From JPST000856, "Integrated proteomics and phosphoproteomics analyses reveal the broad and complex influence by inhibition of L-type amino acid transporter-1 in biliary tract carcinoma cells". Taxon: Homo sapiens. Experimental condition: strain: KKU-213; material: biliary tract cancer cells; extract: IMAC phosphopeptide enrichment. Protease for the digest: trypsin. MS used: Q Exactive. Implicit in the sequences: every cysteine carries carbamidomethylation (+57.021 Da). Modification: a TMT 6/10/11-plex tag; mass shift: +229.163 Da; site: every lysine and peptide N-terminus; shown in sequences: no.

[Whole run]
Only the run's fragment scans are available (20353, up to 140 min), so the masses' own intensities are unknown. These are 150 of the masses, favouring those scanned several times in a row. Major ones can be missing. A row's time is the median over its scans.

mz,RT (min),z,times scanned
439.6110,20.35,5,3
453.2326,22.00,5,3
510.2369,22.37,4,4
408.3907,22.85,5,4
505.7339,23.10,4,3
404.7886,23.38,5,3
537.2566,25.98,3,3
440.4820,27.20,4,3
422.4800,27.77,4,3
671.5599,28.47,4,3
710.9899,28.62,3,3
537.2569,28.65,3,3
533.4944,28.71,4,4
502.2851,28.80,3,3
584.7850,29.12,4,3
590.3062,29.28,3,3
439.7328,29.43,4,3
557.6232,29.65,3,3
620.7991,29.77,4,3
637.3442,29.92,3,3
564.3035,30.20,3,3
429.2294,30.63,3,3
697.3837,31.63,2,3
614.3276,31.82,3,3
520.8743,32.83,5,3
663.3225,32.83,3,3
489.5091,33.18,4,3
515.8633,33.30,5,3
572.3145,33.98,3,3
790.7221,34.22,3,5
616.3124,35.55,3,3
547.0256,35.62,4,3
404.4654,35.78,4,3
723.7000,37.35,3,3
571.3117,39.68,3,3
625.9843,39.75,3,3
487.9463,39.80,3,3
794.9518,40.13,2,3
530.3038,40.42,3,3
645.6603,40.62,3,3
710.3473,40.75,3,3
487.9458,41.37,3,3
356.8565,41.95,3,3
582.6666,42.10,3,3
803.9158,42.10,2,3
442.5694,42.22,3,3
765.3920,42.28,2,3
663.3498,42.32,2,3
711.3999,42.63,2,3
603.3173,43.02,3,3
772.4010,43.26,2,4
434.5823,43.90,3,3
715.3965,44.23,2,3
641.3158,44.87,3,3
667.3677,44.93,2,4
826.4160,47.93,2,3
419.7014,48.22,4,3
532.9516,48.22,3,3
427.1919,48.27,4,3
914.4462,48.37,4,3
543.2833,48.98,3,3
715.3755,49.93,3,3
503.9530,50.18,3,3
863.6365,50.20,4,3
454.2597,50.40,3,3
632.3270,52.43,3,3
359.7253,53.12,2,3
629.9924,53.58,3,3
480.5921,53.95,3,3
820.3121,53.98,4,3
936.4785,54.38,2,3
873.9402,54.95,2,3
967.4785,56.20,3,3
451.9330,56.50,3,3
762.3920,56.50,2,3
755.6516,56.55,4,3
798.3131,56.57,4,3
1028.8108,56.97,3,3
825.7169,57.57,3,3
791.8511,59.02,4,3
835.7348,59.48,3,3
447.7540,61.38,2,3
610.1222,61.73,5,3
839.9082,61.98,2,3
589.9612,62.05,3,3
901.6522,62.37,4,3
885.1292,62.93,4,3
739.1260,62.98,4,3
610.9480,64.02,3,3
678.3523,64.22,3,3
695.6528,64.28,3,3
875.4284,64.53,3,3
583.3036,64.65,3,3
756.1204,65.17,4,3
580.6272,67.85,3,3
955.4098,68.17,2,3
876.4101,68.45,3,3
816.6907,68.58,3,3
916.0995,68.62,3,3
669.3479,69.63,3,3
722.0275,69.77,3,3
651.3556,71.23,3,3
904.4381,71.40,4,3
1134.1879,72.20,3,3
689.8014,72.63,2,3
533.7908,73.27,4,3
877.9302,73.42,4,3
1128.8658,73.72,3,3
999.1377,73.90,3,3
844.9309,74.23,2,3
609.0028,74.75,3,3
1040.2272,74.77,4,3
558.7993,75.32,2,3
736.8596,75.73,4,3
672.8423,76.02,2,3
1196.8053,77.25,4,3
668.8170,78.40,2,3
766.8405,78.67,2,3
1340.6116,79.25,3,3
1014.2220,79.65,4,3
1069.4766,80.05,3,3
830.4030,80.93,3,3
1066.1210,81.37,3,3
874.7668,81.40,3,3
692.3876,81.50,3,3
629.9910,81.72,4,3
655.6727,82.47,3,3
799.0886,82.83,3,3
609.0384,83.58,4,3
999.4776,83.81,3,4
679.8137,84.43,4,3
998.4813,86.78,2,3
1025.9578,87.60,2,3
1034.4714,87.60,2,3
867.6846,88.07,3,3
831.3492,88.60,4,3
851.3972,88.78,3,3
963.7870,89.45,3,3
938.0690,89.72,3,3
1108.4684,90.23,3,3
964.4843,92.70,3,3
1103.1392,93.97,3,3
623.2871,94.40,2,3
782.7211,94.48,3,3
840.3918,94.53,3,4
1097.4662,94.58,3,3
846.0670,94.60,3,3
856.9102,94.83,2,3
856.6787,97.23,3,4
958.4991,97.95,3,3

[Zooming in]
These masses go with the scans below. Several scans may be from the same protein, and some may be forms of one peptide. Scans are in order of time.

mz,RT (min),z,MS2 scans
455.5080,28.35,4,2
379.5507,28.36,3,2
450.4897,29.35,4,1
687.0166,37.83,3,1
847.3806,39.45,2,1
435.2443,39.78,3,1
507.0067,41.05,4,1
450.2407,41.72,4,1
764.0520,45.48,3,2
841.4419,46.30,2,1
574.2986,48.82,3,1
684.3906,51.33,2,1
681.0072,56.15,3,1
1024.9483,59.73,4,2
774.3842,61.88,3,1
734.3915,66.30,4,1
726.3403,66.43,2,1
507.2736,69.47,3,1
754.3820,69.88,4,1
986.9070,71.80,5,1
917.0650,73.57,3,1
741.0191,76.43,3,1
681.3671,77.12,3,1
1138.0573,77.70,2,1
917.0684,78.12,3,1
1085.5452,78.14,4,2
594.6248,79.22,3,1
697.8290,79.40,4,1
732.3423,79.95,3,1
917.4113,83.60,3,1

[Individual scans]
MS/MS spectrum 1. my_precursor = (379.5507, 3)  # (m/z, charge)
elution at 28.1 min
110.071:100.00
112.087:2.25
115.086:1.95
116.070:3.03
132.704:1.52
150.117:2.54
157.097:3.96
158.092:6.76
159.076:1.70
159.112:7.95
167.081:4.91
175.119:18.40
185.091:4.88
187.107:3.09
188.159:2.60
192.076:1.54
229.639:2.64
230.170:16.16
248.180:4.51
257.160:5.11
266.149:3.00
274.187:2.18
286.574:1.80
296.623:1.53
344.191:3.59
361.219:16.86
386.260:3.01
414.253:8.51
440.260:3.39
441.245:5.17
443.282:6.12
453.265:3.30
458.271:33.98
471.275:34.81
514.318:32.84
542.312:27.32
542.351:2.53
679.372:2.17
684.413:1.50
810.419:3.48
Peptide call: PSGAHPSVR
Chance of being right: 99%
Source protein: KH domain-containing, RNA-binding, signal transduction-associated protein 1 (KHDRBS1, Q07666)
Peak identities:
ion	m/z
imm(H)	110.071
imm(R-NH3)	112.087
PS-CO internal	157.097
y1-NH3	158.092
SV-CO internal	159.112
PS-H2O internal	167.081
y1	175.119
PS internal	185.091
SV internal	187.107
y4 2+	229.639
whole tag	230.170
y2-NH3	257.160
y2	274.187
y3-NH3	344.191
y3	361.219
a2	386.260
b2	414.253
y4-H2O	440.260
y4-NH3	441.245
a3	443.282
b3-H2O	453.265
y4	458.271
b3	471.275
a4	514.318
b4	542.312
b5	679.372
y8	810.419

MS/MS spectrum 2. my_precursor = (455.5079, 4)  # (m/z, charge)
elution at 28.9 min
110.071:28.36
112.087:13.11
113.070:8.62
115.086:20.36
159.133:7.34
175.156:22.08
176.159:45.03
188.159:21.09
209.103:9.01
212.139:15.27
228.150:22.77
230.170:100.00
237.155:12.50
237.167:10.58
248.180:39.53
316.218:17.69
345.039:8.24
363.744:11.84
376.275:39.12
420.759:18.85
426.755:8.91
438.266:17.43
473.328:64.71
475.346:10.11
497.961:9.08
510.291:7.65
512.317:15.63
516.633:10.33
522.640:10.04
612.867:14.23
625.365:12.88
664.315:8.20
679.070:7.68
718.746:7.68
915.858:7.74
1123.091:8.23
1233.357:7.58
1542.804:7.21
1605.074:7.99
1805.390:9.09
Peptide call: S[Phospho]RPETGRPRPK
Chance of being right: 80%
Lower-ranked matches: SRPET[Phospho]GRPRPK (confidence 10%)
The site of the modification is ambiguous.
Source protein: Small ribosomal subunit protein eS10 (RPS10, P46783) (or a close relative)
Peak identities, assuming the first:
ion	m/z
imm(R-NH3)	112.087
b2-H3PO4 2+	228.150
whole tag	230.170
y2 2+	237.167
y4 2+	363.744
y1	376.275
y2	473.328
y7-NH3 2+	512.317
y9-NH3 2+	625.365

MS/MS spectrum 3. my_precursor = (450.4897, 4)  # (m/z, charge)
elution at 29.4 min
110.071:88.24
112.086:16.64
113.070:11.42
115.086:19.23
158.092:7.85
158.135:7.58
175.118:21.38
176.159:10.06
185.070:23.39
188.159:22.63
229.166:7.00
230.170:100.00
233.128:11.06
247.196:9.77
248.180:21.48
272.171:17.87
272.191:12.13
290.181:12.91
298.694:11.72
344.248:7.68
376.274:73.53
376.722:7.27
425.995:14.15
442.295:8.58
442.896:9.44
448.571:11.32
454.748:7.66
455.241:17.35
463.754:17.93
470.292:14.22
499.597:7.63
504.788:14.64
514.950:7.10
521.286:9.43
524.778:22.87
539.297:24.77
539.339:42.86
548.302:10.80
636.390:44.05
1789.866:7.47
Peptide call: RTHS[Phospho]SERPYK
Chance of being right: 75%
Lower-ranked matches: RTHSS[Phospho]ERPYK (confidence 15%); RT[Phospho]HSSERPYK (confidence 5%)
The site of the modification is ambiguous.
Source protein: Zinc finger protein 319 (ZNF319, Q9P2F9)
Peak identities, assuming the first:
ion	m/z
imm(H)	110.071
imm(R-NH3)	112.086
whole tag	230.170
y1	376.274
prec-H3PO4 4+	425.995
b6-H3PO4 2+	455.241
b2-NH3	470.292
y6 2+	504.788
y7-H3PO4 2+	539.297
y2	539.339
y3	636.390

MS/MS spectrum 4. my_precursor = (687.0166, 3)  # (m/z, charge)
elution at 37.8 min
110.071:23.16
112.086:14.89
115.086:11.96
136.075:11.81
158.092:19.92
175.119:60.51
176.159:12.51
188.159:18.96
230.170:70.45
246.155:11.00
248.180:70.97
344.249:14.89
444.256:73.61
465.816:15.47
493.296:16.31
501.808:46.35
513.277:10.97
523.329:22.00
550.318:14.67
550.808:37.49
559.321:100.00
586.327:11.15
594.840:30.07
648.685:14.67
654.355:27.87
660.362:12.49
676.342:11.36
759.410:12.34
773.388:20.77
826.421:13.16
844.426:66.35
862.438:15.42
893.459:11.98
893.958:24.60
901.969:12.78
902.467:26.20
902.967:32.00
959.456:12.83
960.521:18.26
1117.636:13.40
Peptide call: RKGSDDAPYS[Phospho]PTAR
Chance of being right: 99%
Source protein: Lysine-specific demethylase PHF2 (PHF2, O75151)
Peak identities:
ion	m/z
imm(R-NH3)	112.086
imm(Y)	136.075
y1-NH3	158.092
y1	175.119
whole tag	230.170
y2	246.155
y4	444.256
b5-NH3 2+	493.296
b5 2+	501.808
y5-H3PO4	513.277
b6-H2O 2+	550.318
b6-NH3 2+	550.808
b6 2+	559.321
b7-NH3 2+	586.327
b7 2+	594.840
prec-H3PO4 3+	654.355
y6-H3PO4	676.342
b10-H3PO4 2+	759.410
y7-H3PO4	773.388
y8-H3PO4	844.426
y9-H3PO4	959.456
b6	1117.636

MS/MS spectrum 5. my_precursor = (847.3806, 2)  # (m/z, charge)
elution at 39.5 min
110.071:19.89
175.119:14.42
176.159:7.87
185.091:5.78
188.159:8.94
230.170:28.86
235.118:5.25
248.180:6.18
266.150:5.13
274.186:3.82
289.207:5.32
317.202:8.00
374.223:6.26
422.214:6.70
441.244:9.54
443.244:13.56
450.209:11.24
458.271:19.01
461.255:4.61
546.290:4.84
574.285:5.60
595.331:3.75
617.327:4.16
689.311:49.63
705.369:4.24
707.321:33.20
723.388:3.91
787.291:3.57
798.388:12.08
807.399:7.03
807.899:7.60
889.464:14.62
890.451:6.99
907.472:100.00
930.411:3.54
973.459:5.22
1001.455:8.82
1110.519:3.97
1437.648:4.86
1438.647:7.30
Compared with scan 1, the neutral mass is about 557.12 Da heavier. Recurring here: that scan's y1, y2 and y4.
Peptide call: SGS[Phospho]MDPSGAHPSVR
Chance of being right: 99%
Source protein: KH domain-containing, RNA-binding, signal transduction-associated protein 1 (KHDRBS1, Q07666)
Peak identities:
ion	m/z
imm(H)	110.071
y1	175.119
PS internal	185.091
whole tag	230.170
HP internal	235.118
y2	274.186
a1	289.207
b1	317.202
b2	374.223
y4-NH3	441.244
b3-H3PO4	443.244
PSGAH internal	450.209
y4	458.271
b4-H3PO4	574.285
y5	595.331
b5-H3PO4	689.311
y7	723.388
b5	787.291
prec-H3PO4 2+	798.388
y9-H2O	889.464
y9-NH3	890.451
y9	907.472
b8-H3PO4	930.411
b9-H3PO4	1001.455

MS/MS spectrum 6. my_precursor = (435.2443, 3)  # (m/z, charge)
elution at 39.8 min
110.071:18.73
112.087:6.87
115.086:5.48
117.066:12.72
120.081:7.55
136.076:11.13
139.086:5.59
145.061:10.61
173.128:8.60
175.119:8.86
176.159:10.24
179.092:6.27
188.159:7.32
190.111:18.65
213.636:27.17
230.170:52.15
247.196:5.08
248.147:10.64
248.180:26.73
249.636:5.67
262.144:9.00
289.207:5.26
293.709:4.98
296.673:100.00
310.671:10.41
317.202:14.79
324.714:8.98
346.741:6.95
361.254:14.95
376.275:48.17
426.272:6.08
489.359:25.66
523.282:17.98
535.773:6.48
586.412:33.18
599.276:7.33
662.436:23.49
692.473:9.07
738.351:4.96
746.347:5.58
Peptide call: SHS[Phospho]PPLK
Chance of being right: 98%
Source protein: Exopolyphosphatase PRUNE1 (PRUNE1, Q86TP1)
Peak identities:
ion	m/z
imm(H)	110.071
whole tag	230.170
b3-H3PO4 2+	262.144
a1	289.207
y3 2+	293.709
b4-H3PO4 2+	310.671
b1	317.202
y1	376.275
y2	489.359
b3-H3PO4	523.282
y3	586.412

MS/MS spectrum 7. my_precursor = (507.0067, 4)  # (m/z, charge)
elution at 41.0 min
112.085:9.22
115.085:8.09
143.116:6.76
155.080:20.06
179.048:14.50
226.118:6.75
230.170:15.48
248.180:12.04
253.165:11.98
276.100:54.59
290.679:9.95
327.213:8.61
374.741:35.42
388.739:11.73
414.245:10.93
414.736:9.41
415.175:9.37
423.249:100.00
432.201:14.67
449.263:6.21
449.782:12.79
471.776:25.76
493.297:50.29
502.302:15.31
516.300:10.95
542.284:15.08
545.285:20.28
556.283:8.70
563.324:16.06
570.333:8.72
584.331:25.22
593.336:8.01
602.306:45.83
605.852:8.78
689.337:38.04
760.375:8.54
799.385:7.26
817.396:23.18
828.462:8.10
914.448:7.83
Peptide call: GHRPVS[Phospho]PAPGASGLRPC
Chance of being right: 99%
Source protein: Zinc finger protein Rlf (RLF, Q13129)
Peak identities:
ion	m/z
imm(R-NH3)	112.085
PG internal	155.080
y1	179.048
APG internal	226.118
whole tag	230.170
y2	276.100
b3 2+	290.679
GLR internal	327.213
b5 2+	388.739
SGLR internal	414.245
y3-NH3	415.175
b6-H3PO4 2+	423.249
y3	432.201
b7-H3PO4 2+	471.776
y4	545.285
b8 2+	556.283
b3-NH3	563.324
b10-H3PO4 2+	584.331
y5	602.306
y6	689.337
y7	760.375
y8-H2O	799.385
y8	817.396
y9	914.448

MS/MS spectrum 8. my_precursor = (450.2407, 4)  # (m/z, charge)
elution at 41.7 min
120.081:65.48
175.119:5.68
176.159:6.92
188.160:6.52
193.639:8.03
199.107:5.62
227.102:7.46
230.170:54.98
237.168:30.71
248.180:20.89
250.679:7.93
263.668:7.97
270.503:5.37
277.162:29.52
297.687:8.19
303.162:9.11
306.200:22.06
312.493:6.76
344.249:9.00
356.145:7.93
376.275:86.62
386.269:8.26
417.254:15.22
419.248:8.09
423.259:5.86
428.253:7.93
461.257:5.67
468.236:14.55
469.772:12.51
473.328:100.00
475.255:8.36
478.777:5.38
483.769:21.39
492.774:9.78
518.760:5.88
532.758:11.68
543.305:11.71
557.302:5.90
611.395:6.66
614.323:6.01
Peptide call: RRS[Phospho]PEEFNPK
Chance of being right: 99%
Source protein: TBC1 domain family member 9 (TBC1D9, Q6ZT07)
Peak identities:
ion	m/z
imm(F)	120.081
b1 2+	193.639
PE-CO internal	199.107
PE internal	227.102
whole tag	230.170
y2 2+	237.168
b3-H3PO4 2+	306.200
b5 3+	312.493
PEE internal	356.145
y1	376.275
b1	386.269
b5-H3PO4 2+	419.248
b5 2+	468.236
y2	473.328
b6-H3PO4 2+	483.769
b6 2+	532.758
b7-H3PO4 2+	557.302
b3-H3PO4	611.395
b8-H3PO4 2+	614.323

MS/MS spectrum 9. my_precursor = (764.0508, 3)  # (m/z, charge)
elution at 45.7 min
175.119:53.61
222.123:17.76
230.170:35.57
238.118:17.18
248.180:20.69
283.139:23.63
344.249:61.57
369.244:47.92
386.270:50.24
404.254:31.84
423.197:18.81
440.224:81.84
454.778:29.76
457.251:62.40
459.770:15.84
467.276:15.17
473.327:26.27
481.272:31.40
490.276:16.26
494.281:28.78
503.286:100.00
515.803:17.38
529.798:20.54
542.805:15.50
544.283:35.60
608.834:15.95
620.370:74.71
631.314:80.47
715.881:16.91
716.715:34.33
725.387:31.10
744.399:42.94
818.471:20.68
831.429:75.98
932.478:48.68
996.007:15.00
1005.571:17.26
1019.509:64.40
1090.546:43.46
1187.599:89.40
Peptide call: RPPGPTT[Phospho]SPASTSLSSPGQR
Chance of being right: 65%
Lower-ranked matches: RPPGPTTS[Phospho]PASTSLSSPGQR (confidence 20%); RPPGPT[Phospho]TSPASTSLSSPGQR (confidence 10%)
The site of the modification is ambiguous.
Source protein: 1-phosphatidylinositol 4,5-bisphosphate phosphodiesterase beta-3 (PLCB3, Q01970)
Peak identities, assuming the first:
ion	m/z
y1	175.119
whole tag	230.170
PGQ internal	283.139
b1	386.270
y4-NH3	440.224
y4	457.251
b7-H3PO4 2+	459.770
b8-H3PO4 2+	503.286
y5	544.283
b4-NH3	620.370
y6	631.314
y7	744.399
b6-NH3	818.471
y8	831.429
y9	932.478
b8-H3PO4	1005.571
y10	1019.509
y11	1090.546
y12	1187.599

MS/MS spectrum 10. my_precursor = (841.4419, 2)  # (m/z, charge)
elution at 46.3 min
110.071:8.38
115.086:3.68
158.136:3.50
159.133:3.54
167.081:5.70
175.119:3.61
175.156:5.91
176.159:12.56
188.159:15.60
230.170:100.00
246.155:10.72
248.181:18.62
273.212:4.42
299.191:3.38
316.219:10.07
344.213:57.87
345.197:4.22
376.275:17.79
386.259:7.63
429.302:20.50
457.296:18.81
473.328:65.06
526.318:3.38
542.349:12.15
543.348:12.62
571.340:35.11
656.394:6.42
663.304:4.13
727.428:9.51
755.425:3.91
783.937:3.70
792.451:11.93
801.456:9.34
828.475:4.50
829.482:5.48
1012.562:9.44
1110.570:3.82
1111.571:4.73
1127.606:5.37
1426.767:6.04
Peptide call: NINPSTANS[Phospho]PK as its M+1 isotope
Chance of being right: 90%
Source protein: Transcriptional coactivator YAP1 (YAP1, P46937)
Peak identities:
ion	m/z
whole tag	230.170
a1	316.219
b1	344.213
y1	376.275
a2	429.302
b2	457.296
y2	473.328
y3-H3PO4	542.349
a3	543.348
b3	571.340
y4-H3PO4	656.394
y5-H3PO4	727.428
b5	755.425
y6-H3PO4	828.475
y6-H3PO4 iso1	829.482
y8-H3PO4	1012.562
b9-H3PO4	1110.570
b9-H3PO4 iso1	1111.571

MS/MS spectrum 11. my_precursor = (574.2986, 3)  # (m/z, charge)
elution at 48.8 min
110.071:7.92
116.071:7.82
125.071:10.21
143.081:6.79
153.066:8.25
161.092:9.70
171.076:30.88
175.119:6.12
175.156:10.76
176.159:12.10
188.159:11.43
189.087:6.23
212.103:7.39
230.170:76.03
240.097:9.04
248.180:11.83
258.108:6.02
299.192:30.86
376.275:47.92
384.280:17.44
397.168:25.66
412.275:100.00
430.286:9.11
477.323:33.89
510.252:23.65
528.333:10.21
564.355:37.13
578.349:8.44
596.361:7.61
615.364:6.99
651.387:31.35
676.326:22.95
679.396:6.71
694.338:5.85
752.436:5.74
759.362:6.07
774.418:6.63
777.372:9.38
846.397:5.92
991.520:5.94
Peptide call: S[Phospho]LPSTSSTSSTK
Chance of being right: 99%
Source protein: Nuclear factor 1 A-type (NFIA, Q12857)
Peak identities:
ion	m/z
ST-CO internal	161.092
ST-H2O internal	171.076
ST internal	189.087
whole tag	230.170
y1	376.275
b1	397.168
b2-H3PO4	412.275
y2	477.323
b2	510.252
y3	564.355
b4-H3PO4	596.361
y4	651.387
b4-H2O	676.326
b4	694.338
y5	752.436
b5-H2O	777.372

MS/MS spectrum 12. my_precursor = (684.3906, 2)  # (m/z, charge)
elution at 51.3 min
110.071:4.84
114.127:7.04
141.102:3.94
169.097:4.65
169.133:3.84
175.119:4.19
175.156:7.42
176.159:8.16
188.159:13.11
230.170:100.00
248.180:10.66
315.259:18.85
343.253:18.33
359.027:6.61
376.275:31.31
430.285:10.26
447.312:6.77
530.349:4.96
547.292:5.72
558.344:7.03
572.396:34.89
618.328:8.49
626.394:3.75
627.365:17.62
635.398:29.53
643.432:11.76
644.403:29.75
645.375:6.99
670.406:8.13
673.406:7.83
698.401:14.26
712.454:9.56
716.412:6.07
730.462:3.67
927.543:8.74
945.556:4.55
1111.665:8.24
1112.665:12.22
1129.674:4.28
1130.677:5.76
Peptide call: ISQS[Phospho]APVK
Chance of being right: 99%
Source protein: Transcriptional coactivator YAP1 (YAP1, P46937)
Peak identities:
ion	m/z
AP-CO internal	141.102
AP internal	169.097
whole tag	230.170
a1	315.259
b1	343.253
y1	376.275
b2	430.285
a3	530.349
b3	558.344
y3	572.396
b4-H3PO4	627.365
prec-H3PO4 2+	635.398
y4	643.432
b5-H3PO4	698.401
y5-H3PO4	712.454
y7-H3PO4	927.543

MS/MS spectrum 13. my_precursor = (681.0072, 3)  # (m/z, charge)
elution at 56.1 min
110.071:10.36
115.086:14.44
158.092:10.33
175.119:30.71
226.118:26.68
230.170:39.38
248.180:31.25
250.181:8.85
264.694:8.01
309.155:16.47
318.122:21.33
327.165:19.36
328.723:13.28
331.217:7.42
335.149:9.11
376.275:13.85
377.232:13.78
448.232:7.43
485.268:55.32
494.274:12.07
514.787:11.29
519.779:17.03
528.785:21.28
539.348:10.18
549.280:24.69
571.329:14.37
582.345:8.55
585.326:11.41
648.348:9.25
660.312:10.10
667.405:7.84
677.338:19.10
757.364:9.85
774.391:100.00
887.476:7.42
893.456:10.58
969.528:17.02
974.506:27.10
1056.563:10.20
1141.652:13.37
Peptide call: LRGQS[Phospho]TDSLPQTICR
Chance of being right: 95%
Lower-ranked matches: LRGQST[Phospho]DSLPQTICR (confidence 5%)
The site of the modification is ambiguous.
Source protein: FERM domain-containing protein 6 (FRMD6, Q96NE9)
Peak identities, assuming the first:
ion	m/z
y1-NH3	158.092
y1	175.119
PQ internal	226.118
whole tag	230.170
b2 2+	250.181
PQT-H2O internal	309.155
y2-NH3	318.122
PQT internal	327.165
y2	335.149
b5-H3PO4 2+	377.232
y3	448.232
b7-H3PO4 2+	485.268
b8-H3PO4 2+	528.785
b3-NH3	539.348
y4	549.280
b9-H3PO4 2+	585.326
prec-H3PO4 3+	648.348
y5-NH3	660.312
b4-NH3	667.405
y5	677.338
y6-NH3	757.364
y6	774.391
y7	887.476
b7-H3PO4	969.528
y8	974.506
b8-H3PO4	1056.563

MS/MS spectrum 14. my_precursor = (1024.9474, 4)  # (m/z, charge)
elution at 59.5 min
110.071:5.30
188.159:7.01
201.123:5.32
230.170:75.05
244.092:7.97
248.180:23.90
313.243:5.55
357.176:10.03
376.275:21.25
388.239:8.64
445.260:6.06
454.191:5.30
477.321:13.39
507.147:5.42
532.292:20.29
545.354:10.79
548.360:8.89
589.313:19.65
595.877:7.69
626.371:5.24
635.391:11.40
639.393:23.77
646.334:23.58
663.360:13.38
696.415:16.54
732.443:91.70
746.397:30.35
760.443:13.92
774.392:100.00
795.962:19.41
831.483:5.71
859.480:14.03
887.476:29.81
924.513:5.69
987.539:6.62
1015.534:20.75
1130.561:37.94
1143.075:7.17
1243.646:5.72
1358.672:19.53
Peptide call: GTGSGGQLQDLDCS[Phospho]S[Phospho]S[Phospho]DDEGAAQNSTKPSATK
Chance of being right: 95%
Source protein: Signal recognition particle receptor subunit alpha (SRPRA, P08240)
Peak identities:
ion	m/z
whole tag	230.170
QD internal	244.092
LQD internal	357.176
y1	376.275
b2	388.239
b3	445.260
y2	477.321
b4	532.292
y6 2+	545.354
y3	548.360
b5	589.313
y7 2+	595.877
y4	635.391
y8 2+	639.393
b6	646.334
y9 2+	696.415
y5	732.443
a7	746.397
y10 2+	760.443
b7	774.392
y11 2+	795.962
y12 2+	831.483
a8	859.480
b8	887.476
y14 2+	924.513
a9	987.539
b9	1015.534
b10	1130.561
b11	1243.646
b12	1358.672

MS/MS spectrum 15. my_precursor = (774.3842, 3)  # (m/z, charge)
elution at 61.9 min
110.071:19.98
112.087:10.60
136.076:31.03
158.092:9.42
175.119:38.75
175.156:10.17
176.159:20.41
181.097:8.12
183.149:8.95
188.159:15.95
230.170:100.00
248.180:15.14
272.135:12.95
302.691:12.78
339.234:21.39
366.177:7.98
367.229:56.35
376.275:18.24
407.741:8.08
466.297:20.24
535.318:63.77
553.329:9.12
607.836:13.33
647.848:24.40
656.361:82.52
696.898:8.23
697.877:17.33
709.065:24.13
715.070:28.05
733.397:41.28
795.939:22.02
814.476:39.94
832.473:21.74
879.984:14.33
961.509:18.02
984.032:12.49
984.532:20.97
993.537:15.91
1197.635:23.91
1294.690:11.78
Peptide call: HVS[Phospho]PVT[Phospho]PPREVPIYANR
Chance of being right: 99%
Source protein: Disintegrin and metalloproteinase domain-containing protein 9 (ADAM9, Q13443)
Peak identities:
ion	m/z
imm(H)	110.071
imm(R-NH3)	112.087
imm(Y)	136.076
y1-NH3	158.092
y1	175.119
whole tag	230.170
y2-NH3	272.135
a1	339.234
b1	367.229
b2	466.297
b3-H3PO4	535.318
y10 2+	607.836
y11-NH3 2+	647.848
y11 2+	656.361
y12-H3PO4 2+	697.877
y6	733.397
y14-H3PO4 2+	795.939
y7	832.473
y8	961.509
y10-NH3	1197.635
y11-NH3	1294.690

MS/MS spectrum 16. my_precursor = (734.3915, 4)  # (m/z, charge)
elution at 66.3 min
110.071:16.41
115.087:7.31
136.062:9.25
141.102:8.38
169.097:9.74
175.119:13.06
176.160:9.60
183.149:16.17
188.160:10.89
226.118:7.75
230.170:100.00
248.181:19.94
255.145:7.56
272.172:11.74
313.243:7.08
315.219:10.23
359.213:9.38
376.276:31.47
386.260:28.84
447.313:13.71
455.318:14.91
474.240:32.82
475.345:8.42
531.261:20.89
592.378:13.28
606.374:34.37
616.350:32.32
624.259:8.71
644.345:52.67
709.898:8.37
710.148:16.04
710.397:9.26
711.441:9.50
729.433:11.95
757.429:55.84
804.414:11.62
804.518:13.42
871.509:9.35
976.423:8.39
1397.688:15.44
Peptide call: EDGLLPKPLSS[Phospho]GGEEEEKPR
Chance of being right: 50%
Lower-ranked matches: EDGLLPKPLS[Phospho]SGGEEEEKPR (confidence 45%)
The site of the modification is ambiguous.
Source protein: Cell cycle and apoptosis regulator protein 2 (CCAR2, Q8N163)
Peak identities, assuming the first:
ion	m/z
y1	175.119
whole tag	230.170
y2-NH3	255.145
y2	272.172
y3 2+	315.219
b1	359.213
b2	474.240
b3	531.261
b7 2+	606.374
a4	616.350
b4	644.345
prec-H3PO4 4+	709.898
prec-H3PO4 4+ iso1	710.148
prec-H3PO4 4+ iso2	710.397
b9 2+	711.441
a5	729.433
b5	757.429

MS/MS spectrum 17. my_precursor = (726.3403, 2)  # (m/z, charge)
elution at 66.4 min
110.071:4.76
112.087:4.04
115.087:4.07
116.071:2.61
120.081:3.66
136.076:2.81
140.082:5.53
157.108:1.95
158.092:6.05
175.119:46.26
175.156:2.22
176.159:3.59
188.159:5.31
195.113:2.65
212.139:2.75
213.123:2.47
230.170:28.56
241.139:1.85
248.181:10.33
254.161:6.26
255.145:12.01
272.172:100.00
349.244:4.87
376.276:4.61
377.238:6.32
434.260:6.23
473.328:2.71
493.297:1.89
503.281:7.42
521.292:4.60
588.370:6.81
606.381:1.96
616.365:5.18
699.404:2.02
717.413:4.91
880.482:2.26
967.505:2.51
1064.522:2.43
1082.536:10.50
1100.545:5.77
Peptide call: FGS[Phospho]LTYSDPR
Chance of being right: 45%
Lower-ranked matches: FGSLT[Phospho]YSDPR (confidence 45%); FGSLTYS[Phospho]DPR (confidence 10%)
The site of the modification is ambiguous.
Source protein: GATOR2 complex protein WDR59 (WDR59, Q6PJI9)
Peak identities, assuming the first:
ion	m/z
imm(R-NH3)	112.087
imm(F)	120.081
imm(Y)	136.076
y1-H2O	157.108
y1-NH3	158.092
y1	175.119
whole tag	230.170
y2-H2O	254.161
y2-NH3	255.145
y2	272.172
a1	349.244
b1	377.238
b2	434.260
b3-H3PO4	503.281
b4-H3PO4	616.365
b5-H3PO4	717.413
b6-H3PO4	880.482
b7-H3PO4	967.505
b8-H3PO4	1082.536

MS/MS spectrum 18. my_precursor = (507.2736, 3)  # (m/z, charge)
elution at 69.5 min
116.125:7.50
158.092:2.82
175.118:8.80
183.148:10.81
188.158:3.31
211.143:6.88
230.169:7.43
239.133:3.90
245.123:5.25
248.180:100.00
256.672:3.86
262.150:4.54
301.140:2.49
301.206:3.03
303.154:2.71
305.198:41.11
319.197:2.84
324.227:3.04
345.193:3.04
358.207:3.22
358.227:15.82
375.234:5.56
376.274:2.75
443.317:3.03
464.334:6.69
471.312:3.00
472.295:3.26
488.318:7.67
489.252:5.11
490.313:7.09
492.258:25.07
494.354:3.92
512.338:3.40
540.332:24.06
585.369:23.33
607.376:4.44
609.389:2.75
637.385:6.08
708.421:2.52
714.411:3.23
Peptide call: AGLS[Phospho]PAEPLLSR
Chance of being right: 99%
Source protein: Mediator of RNA polymerase II transcription subunit 26 (MED26, O95402)
Peak identities:
ion	m/z
y1-NH3	158.092
y1	175.118
whole tag	230.169
y2-NH3	245.123
y2	262.150
b1	301.206
PLL internal	324.227
y3-NH3	358.207
b2	358.227
y3	375.234
a3	443.317
b3	471.312
y4	488.318
b4-H3PO4	540.332
y5	585.369
b5-H3PO4	637.385
b6-H3PO4	708.421
y6	714.411

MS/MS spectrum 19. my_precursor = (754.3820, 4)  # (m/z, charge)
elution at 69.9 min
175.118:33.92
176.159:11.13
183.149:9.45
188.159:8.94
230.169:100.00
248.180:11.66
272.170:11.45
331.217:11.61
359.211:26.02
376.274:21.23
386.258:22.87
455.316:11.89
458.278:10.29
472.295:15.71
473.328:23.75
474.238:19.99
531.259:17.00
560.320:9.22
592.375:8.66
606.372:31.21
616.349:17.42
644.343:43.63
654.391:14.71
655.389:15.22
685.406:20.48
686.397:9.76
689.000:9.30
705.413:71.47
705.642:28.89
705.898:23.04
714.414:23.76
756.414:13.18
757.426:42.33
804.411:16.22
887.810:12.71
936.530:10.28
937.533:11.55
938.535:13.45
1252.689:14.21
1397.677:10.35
Peptide call: EDGLLPKPLS[Phospho]S[Phospho]GGEEEEKPR
Chance of being right: 90%
Source protein: Cell cycle and apoptosis regulator protein 2 (CCAR2, Q8N163)
Peak identities:
ion	m/z
y1	175.118
whole tag	230.169
y2	272.170
a1	331.217
b1	359.211
b2	474.238
b3	531.259
b7 2+	606.372
a4	616.349
b4	644.343
b5	757.426

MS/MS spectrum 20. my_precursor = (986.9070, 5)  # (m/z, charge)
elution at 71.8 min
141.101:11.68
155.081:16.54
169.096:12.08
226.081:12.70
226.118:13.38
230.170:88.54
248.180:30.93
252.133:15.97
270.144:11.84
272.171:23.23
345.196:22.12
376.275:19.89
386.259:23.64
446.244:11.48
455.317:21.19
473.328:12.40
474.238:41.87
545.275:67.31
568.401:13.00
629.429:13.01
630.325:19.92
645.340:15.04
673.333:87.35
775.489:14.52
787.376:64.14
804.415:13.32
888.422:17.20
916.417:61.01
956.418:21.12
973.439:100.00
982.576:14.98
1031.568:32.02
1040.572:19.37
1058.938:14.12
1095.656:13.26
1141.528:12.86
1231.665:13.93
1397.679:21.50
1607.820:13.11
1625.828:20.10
Peptide call: DEAQNEGPATESEAPLKEDGLLPKPLSS[Phospho]GGEEEEKPR
Chance of being right: 55%
Lower-ranked matches: DEAQNEGPATESEAPLKEDGLLPKPLS[Phospho]SGGEEEEKPR (confidence 35%)
The site of the modification is ambiguous.
Source protein: Cell cycle and apoptosis regulator protein 2 (CCAR2, Q8N163)
Peak identities, assuming the first:
ion	m/z
PA-CO internal	141.101
GP internal	155.081
PA internal	169.096
GPA internal	226.118
whole tag	230.170
PAT-H2O internal	252.133
PAT internal	270.144
y2	272.171
b1	345.196
a2	446.244
PK internal	455.317
b2	474.238
b3	545.275
PLK internal	568.401
y3	629.429
y9 2+	630.325
a4	645.340
b4	673.333
b5	787.376
a6	888.422
b6	916.417
b7-NH3	956.418
b7	973.439
y15-H3PO4 2+	1040.572
b9	1141.528
y13-H3PO4	1625.828

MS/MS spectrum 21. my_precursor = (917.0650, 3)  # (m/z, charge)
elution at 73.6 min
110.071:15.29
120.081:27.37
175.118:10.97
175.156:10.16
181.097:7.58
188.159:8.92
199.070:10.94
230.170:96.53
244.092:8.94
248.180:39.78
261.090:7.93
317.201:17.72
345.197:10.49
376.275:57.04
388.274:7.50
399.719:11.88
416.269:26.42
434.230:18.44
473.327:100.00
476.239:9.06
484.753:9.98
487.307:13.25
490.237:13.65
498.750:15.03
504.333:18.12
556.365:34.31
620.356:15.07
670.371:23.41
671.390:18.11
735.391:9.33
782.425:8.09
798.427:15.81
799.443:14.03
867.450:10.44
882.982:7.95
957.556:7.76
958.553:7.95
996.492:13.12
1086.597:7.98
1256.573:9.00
Peptide call: SVAS[Phospho]NQSEMEFSS[Phospho]LQDM[Oxidation]PK
Chance of being right: 35%
Lower-ranked matches: SVAS[Phospho]NQSEMEFS[Phospho]SLQDM[Oxidation]PK (confidence 35%); SVAS[Phospho]NQS[Phospho]EMEFSSLQDM[Oxidation]PK (confidence 30%)
The site of the modification is ambiguous.
Source protein: Cell cycle and apoptosis regulator protein 2 (CCAR2, Q8N163)
Peak identities, assuming the first:
ion	m/z
imm(F)	120.081
whole tag	230.170
QD internal	244.092
EM internal	261.090
b1	317.201
y1	376.275
a2	388.274
b2	416.269
y2	473.327
b3	487.307
y3-CH4SO	556.365
y3	620.356
b5-H3PO4	670.371
y4-CH4SO	671.390
y4	735.391
b6-H3PO4	798.427

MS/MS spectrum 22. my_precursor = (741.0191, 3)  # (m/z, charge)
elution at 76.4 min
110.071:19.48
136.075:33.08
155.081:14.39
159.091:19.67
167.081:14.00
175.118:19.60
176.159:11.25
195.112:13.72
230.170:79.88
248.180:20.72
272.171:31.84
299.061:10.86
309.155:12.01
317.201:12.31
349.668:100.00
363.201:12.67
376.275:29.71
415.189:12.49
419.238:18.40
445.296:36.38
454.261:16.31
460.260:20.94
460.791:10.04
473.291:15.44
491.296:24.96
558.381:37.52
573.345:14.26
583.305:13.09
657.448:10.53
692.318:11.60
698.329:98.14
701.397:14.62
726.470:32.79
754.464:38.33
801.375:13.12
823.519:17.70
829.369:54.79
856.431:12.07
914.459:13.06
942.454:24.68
Peptide call: SHEDMLYPPS[Phospho]VLS[Phospho]K
Chance of being right: 50%
Lower-ranked matches: SHEDMLY[Phospho]PPSVLS[Phospho]K (confidence 50%)
The site of the modification is ambiguous.
Source protein: Centrosomal protein of 95 kDa (CEP95, Q96GE4)
Peak identities, assuming the first:
ion	m/z
imm(H)	110.071
imm(Y)	136.075
PP internal	195.112
whole tag	230.170
b1	317.201
b4 2+	349.668
y1	376.275
b5 2+	415.189
y2-H3PO4	445.296
b2	454.261
y3-H3PO4	558.381
b3	583.305
y4-H3PO4	657.448
b4	698.329
a5	801.375
b5	829.369
a6	914.459
b6	942.454

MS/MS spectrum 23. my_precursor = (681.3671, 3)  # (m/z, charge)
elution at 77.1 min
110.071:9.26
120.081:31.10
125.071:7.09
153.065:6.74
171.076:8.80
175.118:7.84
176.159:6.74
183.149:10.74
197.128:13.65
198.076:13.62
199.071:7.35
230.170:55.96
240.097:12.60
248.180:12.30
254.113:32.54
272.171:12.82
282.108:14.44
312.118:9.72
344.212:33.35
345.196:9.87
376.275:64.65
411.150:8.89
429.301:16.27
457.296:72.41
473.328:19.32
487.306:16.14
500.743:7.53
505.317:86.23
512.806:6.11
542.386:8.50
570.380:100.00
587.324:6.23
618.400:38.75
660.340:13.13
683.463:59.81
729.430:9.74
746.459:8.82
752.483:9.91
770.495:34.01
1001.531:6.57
Peptide call: NLLLSTS[Phospho]EEQIEK
Chance of being right: 65%
Lower-ranked matches: NLLLST[Phospho]SEEQIEK (confidence 30%)
The site of the modification is ambiguous.
Source protein: Interferon alpha/beta receptor 1 (IFNAR1, P17181)
Peak identities, assuming the first:
ion	m/z
whole tag	230.170
b1	344.212
y1	376.275
a2	429.301
b2	457.296
y2-H2O	487.306
y2	505.317
a3	542.386
b3	570.380
y3	618.400
b4	683.463
y4-NH3	729.430
y4	746.459
b5-H2O	752.483
b5	770.495

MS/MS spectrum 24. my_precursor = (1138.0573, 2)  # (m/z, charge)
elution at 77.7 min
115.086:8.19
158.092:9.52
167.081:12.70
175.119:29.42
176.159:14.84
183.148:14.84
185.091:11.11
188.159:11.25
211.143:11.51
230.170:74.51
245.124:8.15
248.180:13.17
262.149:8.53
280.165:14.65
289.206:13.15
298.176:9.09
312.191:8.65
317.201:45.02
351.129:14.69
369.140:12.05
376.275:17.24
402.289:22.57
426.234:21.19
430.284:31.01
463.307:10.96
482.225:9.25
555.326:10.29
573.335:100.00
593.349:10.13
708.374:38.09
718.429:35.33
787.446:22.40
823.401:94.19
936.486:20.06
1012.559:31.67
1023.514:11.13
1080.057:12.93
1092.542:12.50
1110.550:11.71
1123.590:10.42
Peptide call: SIYDDISSPGLGST[Phospho]PLTSR
Chance of being right: 75%
Lower-ranked matches: SIYDDISSPGLGS[Phospho]TPLTSR (confidence 15%); SIYDDISS[Phospho]PGLGSTPLTSR (confidence 5%)
The site of the modification is ambiguous.
Source protein: Nucleoporin NUP35 (NUP35, Q8NFH5)
Peak identities, assuming the first:
ion	m/z
y1-NH3	158.092
SP-H2O internal	167.081
y1	175.119
PL-CO internal	183.148
SP internal	185.091
PL internal	211.143
whole tag	230.170
y2-NH3	245.124
y2	262.149
a1	289.206
PLT internal	312.191
b1	317.201
a2	402.289
b2	430.284
y5-H2O	555.326
y5	573.335
b3	593.349
b4	708.374
b5	823.401
b6	936.486
b7	1023.514
b8-H2O	1092.542
b8	1110.550

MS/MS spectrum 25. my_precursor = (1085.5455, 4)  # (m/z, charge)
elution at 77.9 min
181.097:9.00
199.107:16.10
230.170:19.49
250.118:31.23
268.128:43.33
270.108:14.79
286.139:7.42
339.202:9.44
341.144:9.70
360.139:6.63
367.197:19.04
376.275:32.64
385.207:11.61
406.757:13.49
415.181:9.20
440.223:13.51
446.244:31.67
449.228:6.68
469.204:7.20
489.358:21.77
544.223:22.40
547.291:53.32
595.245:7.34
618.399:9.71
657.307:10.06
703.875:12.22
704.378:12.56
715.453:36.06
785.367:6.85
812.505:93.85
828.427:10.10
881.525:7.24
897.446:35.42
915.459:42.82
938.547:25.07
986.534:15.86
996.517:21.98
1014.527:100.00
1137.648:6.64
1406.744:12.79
Peptide call: unidentified

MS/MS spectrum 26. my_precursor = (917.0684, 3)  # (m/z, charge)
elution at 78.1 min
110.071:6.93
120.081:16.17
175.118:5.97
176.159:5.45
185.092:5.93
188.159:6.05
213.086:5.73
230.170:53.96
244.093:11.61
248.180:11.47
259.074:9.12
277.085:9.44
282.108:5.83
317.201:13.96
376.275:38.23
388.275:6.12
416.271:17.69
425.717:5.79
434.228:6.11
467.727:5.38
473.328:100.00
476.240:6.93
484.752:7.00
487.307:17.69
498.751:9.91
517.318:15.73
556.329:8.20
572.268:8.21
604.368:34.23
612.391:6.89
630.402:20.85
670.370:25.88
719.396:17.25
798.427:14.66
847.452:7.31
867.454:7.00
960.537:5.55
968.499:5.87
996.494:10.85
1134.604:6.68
Peptide call: SVAS[Phospho]NQS[Phospho]EM[Oxidation]EFSSLQDMPK
Chance of being right: 85%
Lower-ranked matches: SVAS[Phospho]NQSEM[Oxidation]EFSS[Phospho]LQDMPK (confidence 5%); SVAS[Phospho]NQSEM[Oxidation]EFS[Phospho]SLQDMPK (confidence 5%)
The site of the modification is ambiguous.
Source protein: Cell cycle and apoptosis regulator protein 2 (CCAR2, Q8N163)
Peak identities, assuming the first:
ion	m/z
imm(F)	120.081
whole tag	230.170
QD internal	244.093
EM[Oxidation]-H2O internal	259.074
EM[Oxidation] internal	277.085
b1	317.201
y1	376.275
a2	388.275
b2	416.271
y2	473.328
b3	487.307
b4-H3PO4	556.329
y3	604.368
b5-H3PO4	670.370
y4	719.396
b6-H3PO4	798.427
y5	847.452
y6	960.537
y8	1134.604

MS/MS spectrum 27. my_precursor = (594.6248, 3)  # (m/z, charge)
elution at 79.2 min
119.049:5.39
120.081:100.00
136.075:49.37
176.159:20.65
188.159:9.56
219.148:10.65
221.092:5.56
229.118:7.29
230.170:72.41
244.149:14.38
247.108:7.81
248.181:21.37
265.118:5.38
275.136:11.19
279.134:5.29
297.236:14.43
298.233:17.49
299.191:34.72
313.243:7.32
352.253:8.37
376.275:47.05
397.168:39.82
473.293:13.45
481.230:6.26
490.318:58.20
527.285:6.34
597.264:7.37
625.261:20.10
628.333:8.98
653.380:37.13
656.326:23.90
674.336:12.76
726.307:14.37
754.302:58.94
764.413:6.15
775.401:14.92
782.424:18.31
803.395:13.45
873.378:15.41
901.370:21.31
Peptide call: S[Phospho]PMEFVEYNK
Chance of being right: 99%
Source protein: 1-phosphatidylinositol 4,5-bisphosphate phosphodiesterase beta-3 (PLCB3, Q01970)
Peak identities:
ion	m/z
imm(F)	120.081
imm(Y)	136.075
VE internal	229.118
whole tag	230.170
y1	376.275
b1	397.168
y2-NH3	473.293
y2	490.318
b3-H3PO4	527.285
a3	597.264
b3	625.261
y3	653.380
b4-H3PO4	656.326
a4	726.307
b4	754.302
y4-H2O	764.413
y4	782.424
b5-H3PO4	803.395
a5	873.378
b5	901.370

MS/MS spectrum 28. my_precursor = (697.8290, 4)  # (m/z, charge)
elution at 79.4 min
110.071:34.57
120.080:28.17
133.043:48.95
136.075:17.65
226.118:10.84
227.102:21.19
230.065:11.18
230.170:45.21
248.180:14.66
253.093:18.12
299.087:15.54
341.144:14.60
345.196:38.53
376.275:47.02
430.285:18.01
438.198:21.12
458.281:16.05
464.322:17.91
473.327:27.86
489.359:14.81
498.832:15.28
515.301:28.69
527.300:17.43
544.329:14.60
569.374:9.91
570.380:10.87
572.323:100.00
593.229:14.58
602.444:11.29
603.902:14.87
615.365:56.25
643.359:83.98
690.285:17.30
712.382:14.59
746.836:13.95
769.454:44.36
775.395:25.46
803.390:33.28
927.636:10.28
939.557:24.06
Peptide call: DLGGACPPQDHDMQGLAERIS[Phospho]VL
Chance of being right: 90%
Source protein: Serine/threonine-protein kinase D2 (PRKD2, Q9BZL6)
Peak identities:
ion	m/z
imm(H)	110.071
imm(C(cam))	133.043
PQ internal	226.118
whole tag	230.170
DH internal	253.093
PQD internal	341.144
b1	345.196
a2	430.285
PPQD internal	438.198
b2	458.281
b3	515.301
a4	544.329
y5-H3PO4	569.374
b4	572.323
PQDHD internal	593.229
a5	615.365
b5	643.359
PPQDHD internal	690.285
b12 2+	746.836
y7-H3PO4	769.454
a6	775.395
b6	803.390
y9-H3PO4	939.557

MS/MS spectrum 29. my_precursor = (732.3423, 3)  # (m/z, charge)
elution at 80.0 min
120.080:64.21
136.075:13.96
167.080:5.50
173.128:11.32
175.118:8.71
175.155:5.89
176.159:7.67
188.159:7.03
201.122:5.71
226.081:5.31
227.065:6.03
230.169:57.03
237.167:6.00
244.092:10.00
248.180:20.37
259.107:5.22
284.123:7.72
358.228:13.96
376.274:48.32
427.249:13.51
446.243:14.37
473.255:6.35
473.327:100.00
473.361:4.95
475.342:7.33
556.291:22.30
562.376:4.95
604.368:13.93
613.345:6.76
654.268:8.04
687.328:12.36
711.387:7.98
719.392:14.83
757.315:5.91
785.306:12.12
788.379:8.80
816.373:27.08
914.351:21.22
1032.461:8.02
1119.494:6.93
Compared with scan 26, the neutral mass is about 554.18 Da lighter. Recurring here: that scan's y1, y2, y3 and y4.
Peptide call: QS[Phospho]EMEFSSLQDMPK
Chance of being right: 99%
Source protein: Cell cycle and apoptosis regulator protein 2 (CCAR2, Q8N163)
Peak identities:
ion	m/z
imm(F)	120.080
SL-CO internal	173.128
SL internal	201.122
whole tag	230.169
y2 2+	237.167
QD internal	244.092
b1	358.228
y1	376.274
b2-H3PO4	427.249
y2	473.327
b3-H3PO4	556.291
y3	604.368
b3	654.268
b4-H3PO4	687.328
y4	719.392
a4	757.315
b4	785.306
b5-H3PO4	816.373
b5	914.351

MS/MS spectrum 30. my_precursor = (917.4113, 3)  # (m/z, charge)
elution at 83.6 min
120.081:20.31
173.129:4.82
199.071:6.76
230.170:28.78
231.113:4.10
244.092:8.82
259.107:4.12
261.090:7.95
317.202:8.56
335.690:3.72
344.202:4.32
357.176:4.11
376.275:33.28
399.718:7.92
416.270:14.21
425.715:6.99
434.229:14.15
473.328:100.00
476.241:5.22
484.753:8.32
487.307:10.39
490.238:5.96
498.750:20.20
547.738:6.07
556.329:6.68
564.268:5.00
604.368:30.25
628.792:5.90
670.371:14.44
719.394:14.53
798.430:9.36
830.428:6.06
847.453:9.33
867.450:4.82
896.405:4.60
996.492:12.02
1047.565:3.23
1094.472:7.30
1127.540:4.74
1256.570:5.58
Peptide call: SVAS[Phospho]NQS[Phospho]EM[Oxidation]EFSSLQDMPK as its M+1 isotope
Chance of being right: 95%
Source protein: Cell cycle and apoptosis regulator protein 2 (CCAR2, Q8N163)
Peak identities:
ion	m/z
imm(F)	120.081
whole tag	230.170
QD internal	244.092
b1	317.202
LQD internal	357.176
y1	376.275
b2	416.270
y2	473.328
b3	487.307
b4-H3PO4	556.329
y3	604.368
b5-H3PO4	670.371
y4	719.394
b6-H3PO4	798.430
y5-NH3	830.428
y5	847.453
b6	896.405
y7	1047.565
b8-H3PO4	1094.472

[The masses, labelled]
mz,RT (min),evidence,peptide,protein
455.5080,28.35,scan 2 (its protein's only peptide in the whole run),S[Phospho]RPETGRPRPK (site uncertain),RPS10 (or a close relative) (rests on one peptide)
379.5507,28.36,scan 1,PSGAHPSVR,KHDRBS1
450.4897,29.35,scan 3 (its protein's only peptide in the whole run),RTHS[Phospho]SERPYK (site uncertain),ZNF319 (rests on one peptide)
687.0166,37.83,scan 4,RKGSDDAPYS[Phospho]PTAR,PHF2
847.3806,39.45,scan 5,SGS[Phospho]MDPSGAHPSVR,KHDRBS1
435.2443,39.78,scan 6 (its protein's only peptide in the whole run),SHS[Phospho]PPLK,PRUNE1 (rests on one peptide)
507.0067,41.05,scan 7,GHRPVS[Phospho]PAPGASGLRPC,RLF
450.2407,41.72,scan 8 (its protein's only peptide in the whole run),RRS[Phospho]PEEFNPK,TBC1D9 (rests on one peptide)
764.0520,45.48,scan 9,RPPGPTT[Phospho]SPASTSLSSPGQR (site uncertain),PLCB3
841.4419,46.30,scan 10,NINPSTANS[Phospho]PK as its M+1 isotope,YAP1
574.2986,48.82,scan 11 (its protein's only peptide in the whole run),S[Phospho]LPSTSSTSSTK,NFIA (rests on one peptide)
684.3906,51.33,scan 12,ISQS[Phospho]APVK,YAP1
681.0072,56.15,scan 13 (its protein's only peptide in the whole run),LRGQS[Phospho]TDSLPQTICR (site uncertain),FRMD6 (rests on one peptide)
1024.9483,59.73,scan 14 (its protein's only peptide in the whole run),GTGSGGQLQDLDCS[Phospho]S[Phospho]S[Phospho]DDEGAAQNSTKPSATK,SRPRA (rests on one peptide)
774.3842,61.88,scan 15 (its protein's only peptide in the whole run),HVS[Phospho]PVT[Phospho]PPREVPIYANR,ADAM9 (rests on one peptide)
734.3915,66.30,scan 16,EDGLLPKPLSS[Phospho]GGEEEEKPR (site uncertain),CCAR2
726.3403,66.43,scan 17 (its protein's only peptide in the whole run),FGS[Phospho]LTYSDPR (site uncertain),WDR59 (rests on one peptide)
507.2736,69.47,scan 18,AGLS[Phospho]PAEPLLSR,MED26
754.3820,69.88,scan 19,EDGLLPKPLS[Phospho]S[Phospho]GGEEEEKPR,CCAR2
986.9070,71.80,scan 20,DEAQNEGPATESEAPLKEDGLLPKPLSS[Phospho]GGEEEEKPR (site uncertain),CCAR2
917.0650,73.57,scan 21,SVAS[Phospho]NQSEMEFSS[Phospho]LQDM[Oxidation]PK (site uncertain),CCAR2
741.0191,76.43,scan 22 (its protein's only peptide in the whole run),SHEDMLYPPS[Phospho]VLS[Phospho]K (site uncertain),CEP95 (rests on one peptide)
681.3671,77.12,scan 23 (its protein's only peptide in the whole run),NLLLSTS[Phospho]EEQIEK (site uncertain),IFNAR1 (rests on one peptide)
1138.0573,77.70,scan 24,SIYDDISSPGLGST[Phospho]PLTSR (site uncertain),NUP35
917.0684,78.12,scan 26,SVAS[Phospho]NQS[Phospho]EM[Oxidation]EFSSLQDMPK (site uncertain),CCAR2
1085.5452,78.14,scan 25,not assigned,-
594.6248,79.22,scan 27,S[Phospho]PMEFVEYNK,PLCB3
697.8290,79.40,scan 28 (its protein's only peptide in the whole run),DLGGACPPQDHDMQGLAERIS[Phospho]VL,PRKD2 (rests on one peptide)
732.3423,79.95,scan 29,QS[Phospho]EMEFSSLQDMPK,CCAR2
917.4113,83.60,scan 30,SVAS[Phospho]NQS[Phospho]EM[Oxidation]EFSSLQDMPK as its M+1 isotope,CCAR2

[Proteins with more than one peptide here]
- Scans 1 and 5: 2 peptides of KH domain-containing, RNA-binding, signal transduction-associated protein 1 (KHDRBS1, Q07666). These scans cover residues 18-31 of its 443 residues.
- Scans 9 and 27: 2 peptides of 1-phosphatidylinositol 4,5-bisphosphate phosphodiesterase beta-3 (PLCB3, Q01970). These scans cover residues 632-641 and 919-938 of its 1234 residues.
- Scans 10 and 12: 2 peptides of Transcriptional coactivator YAP1 (YAP1, P46937). These scans cover residues 273-280 and 332-342 of its 504 residues.
- Scans 16, 19, 20, 21, 26, 29 and 30: 4 peptides of Cell cycle and apoptosis regulator protein 2 (CCAR2, Q8N163). These scans cover residues 600-636 and 675-693 of its 923 residues.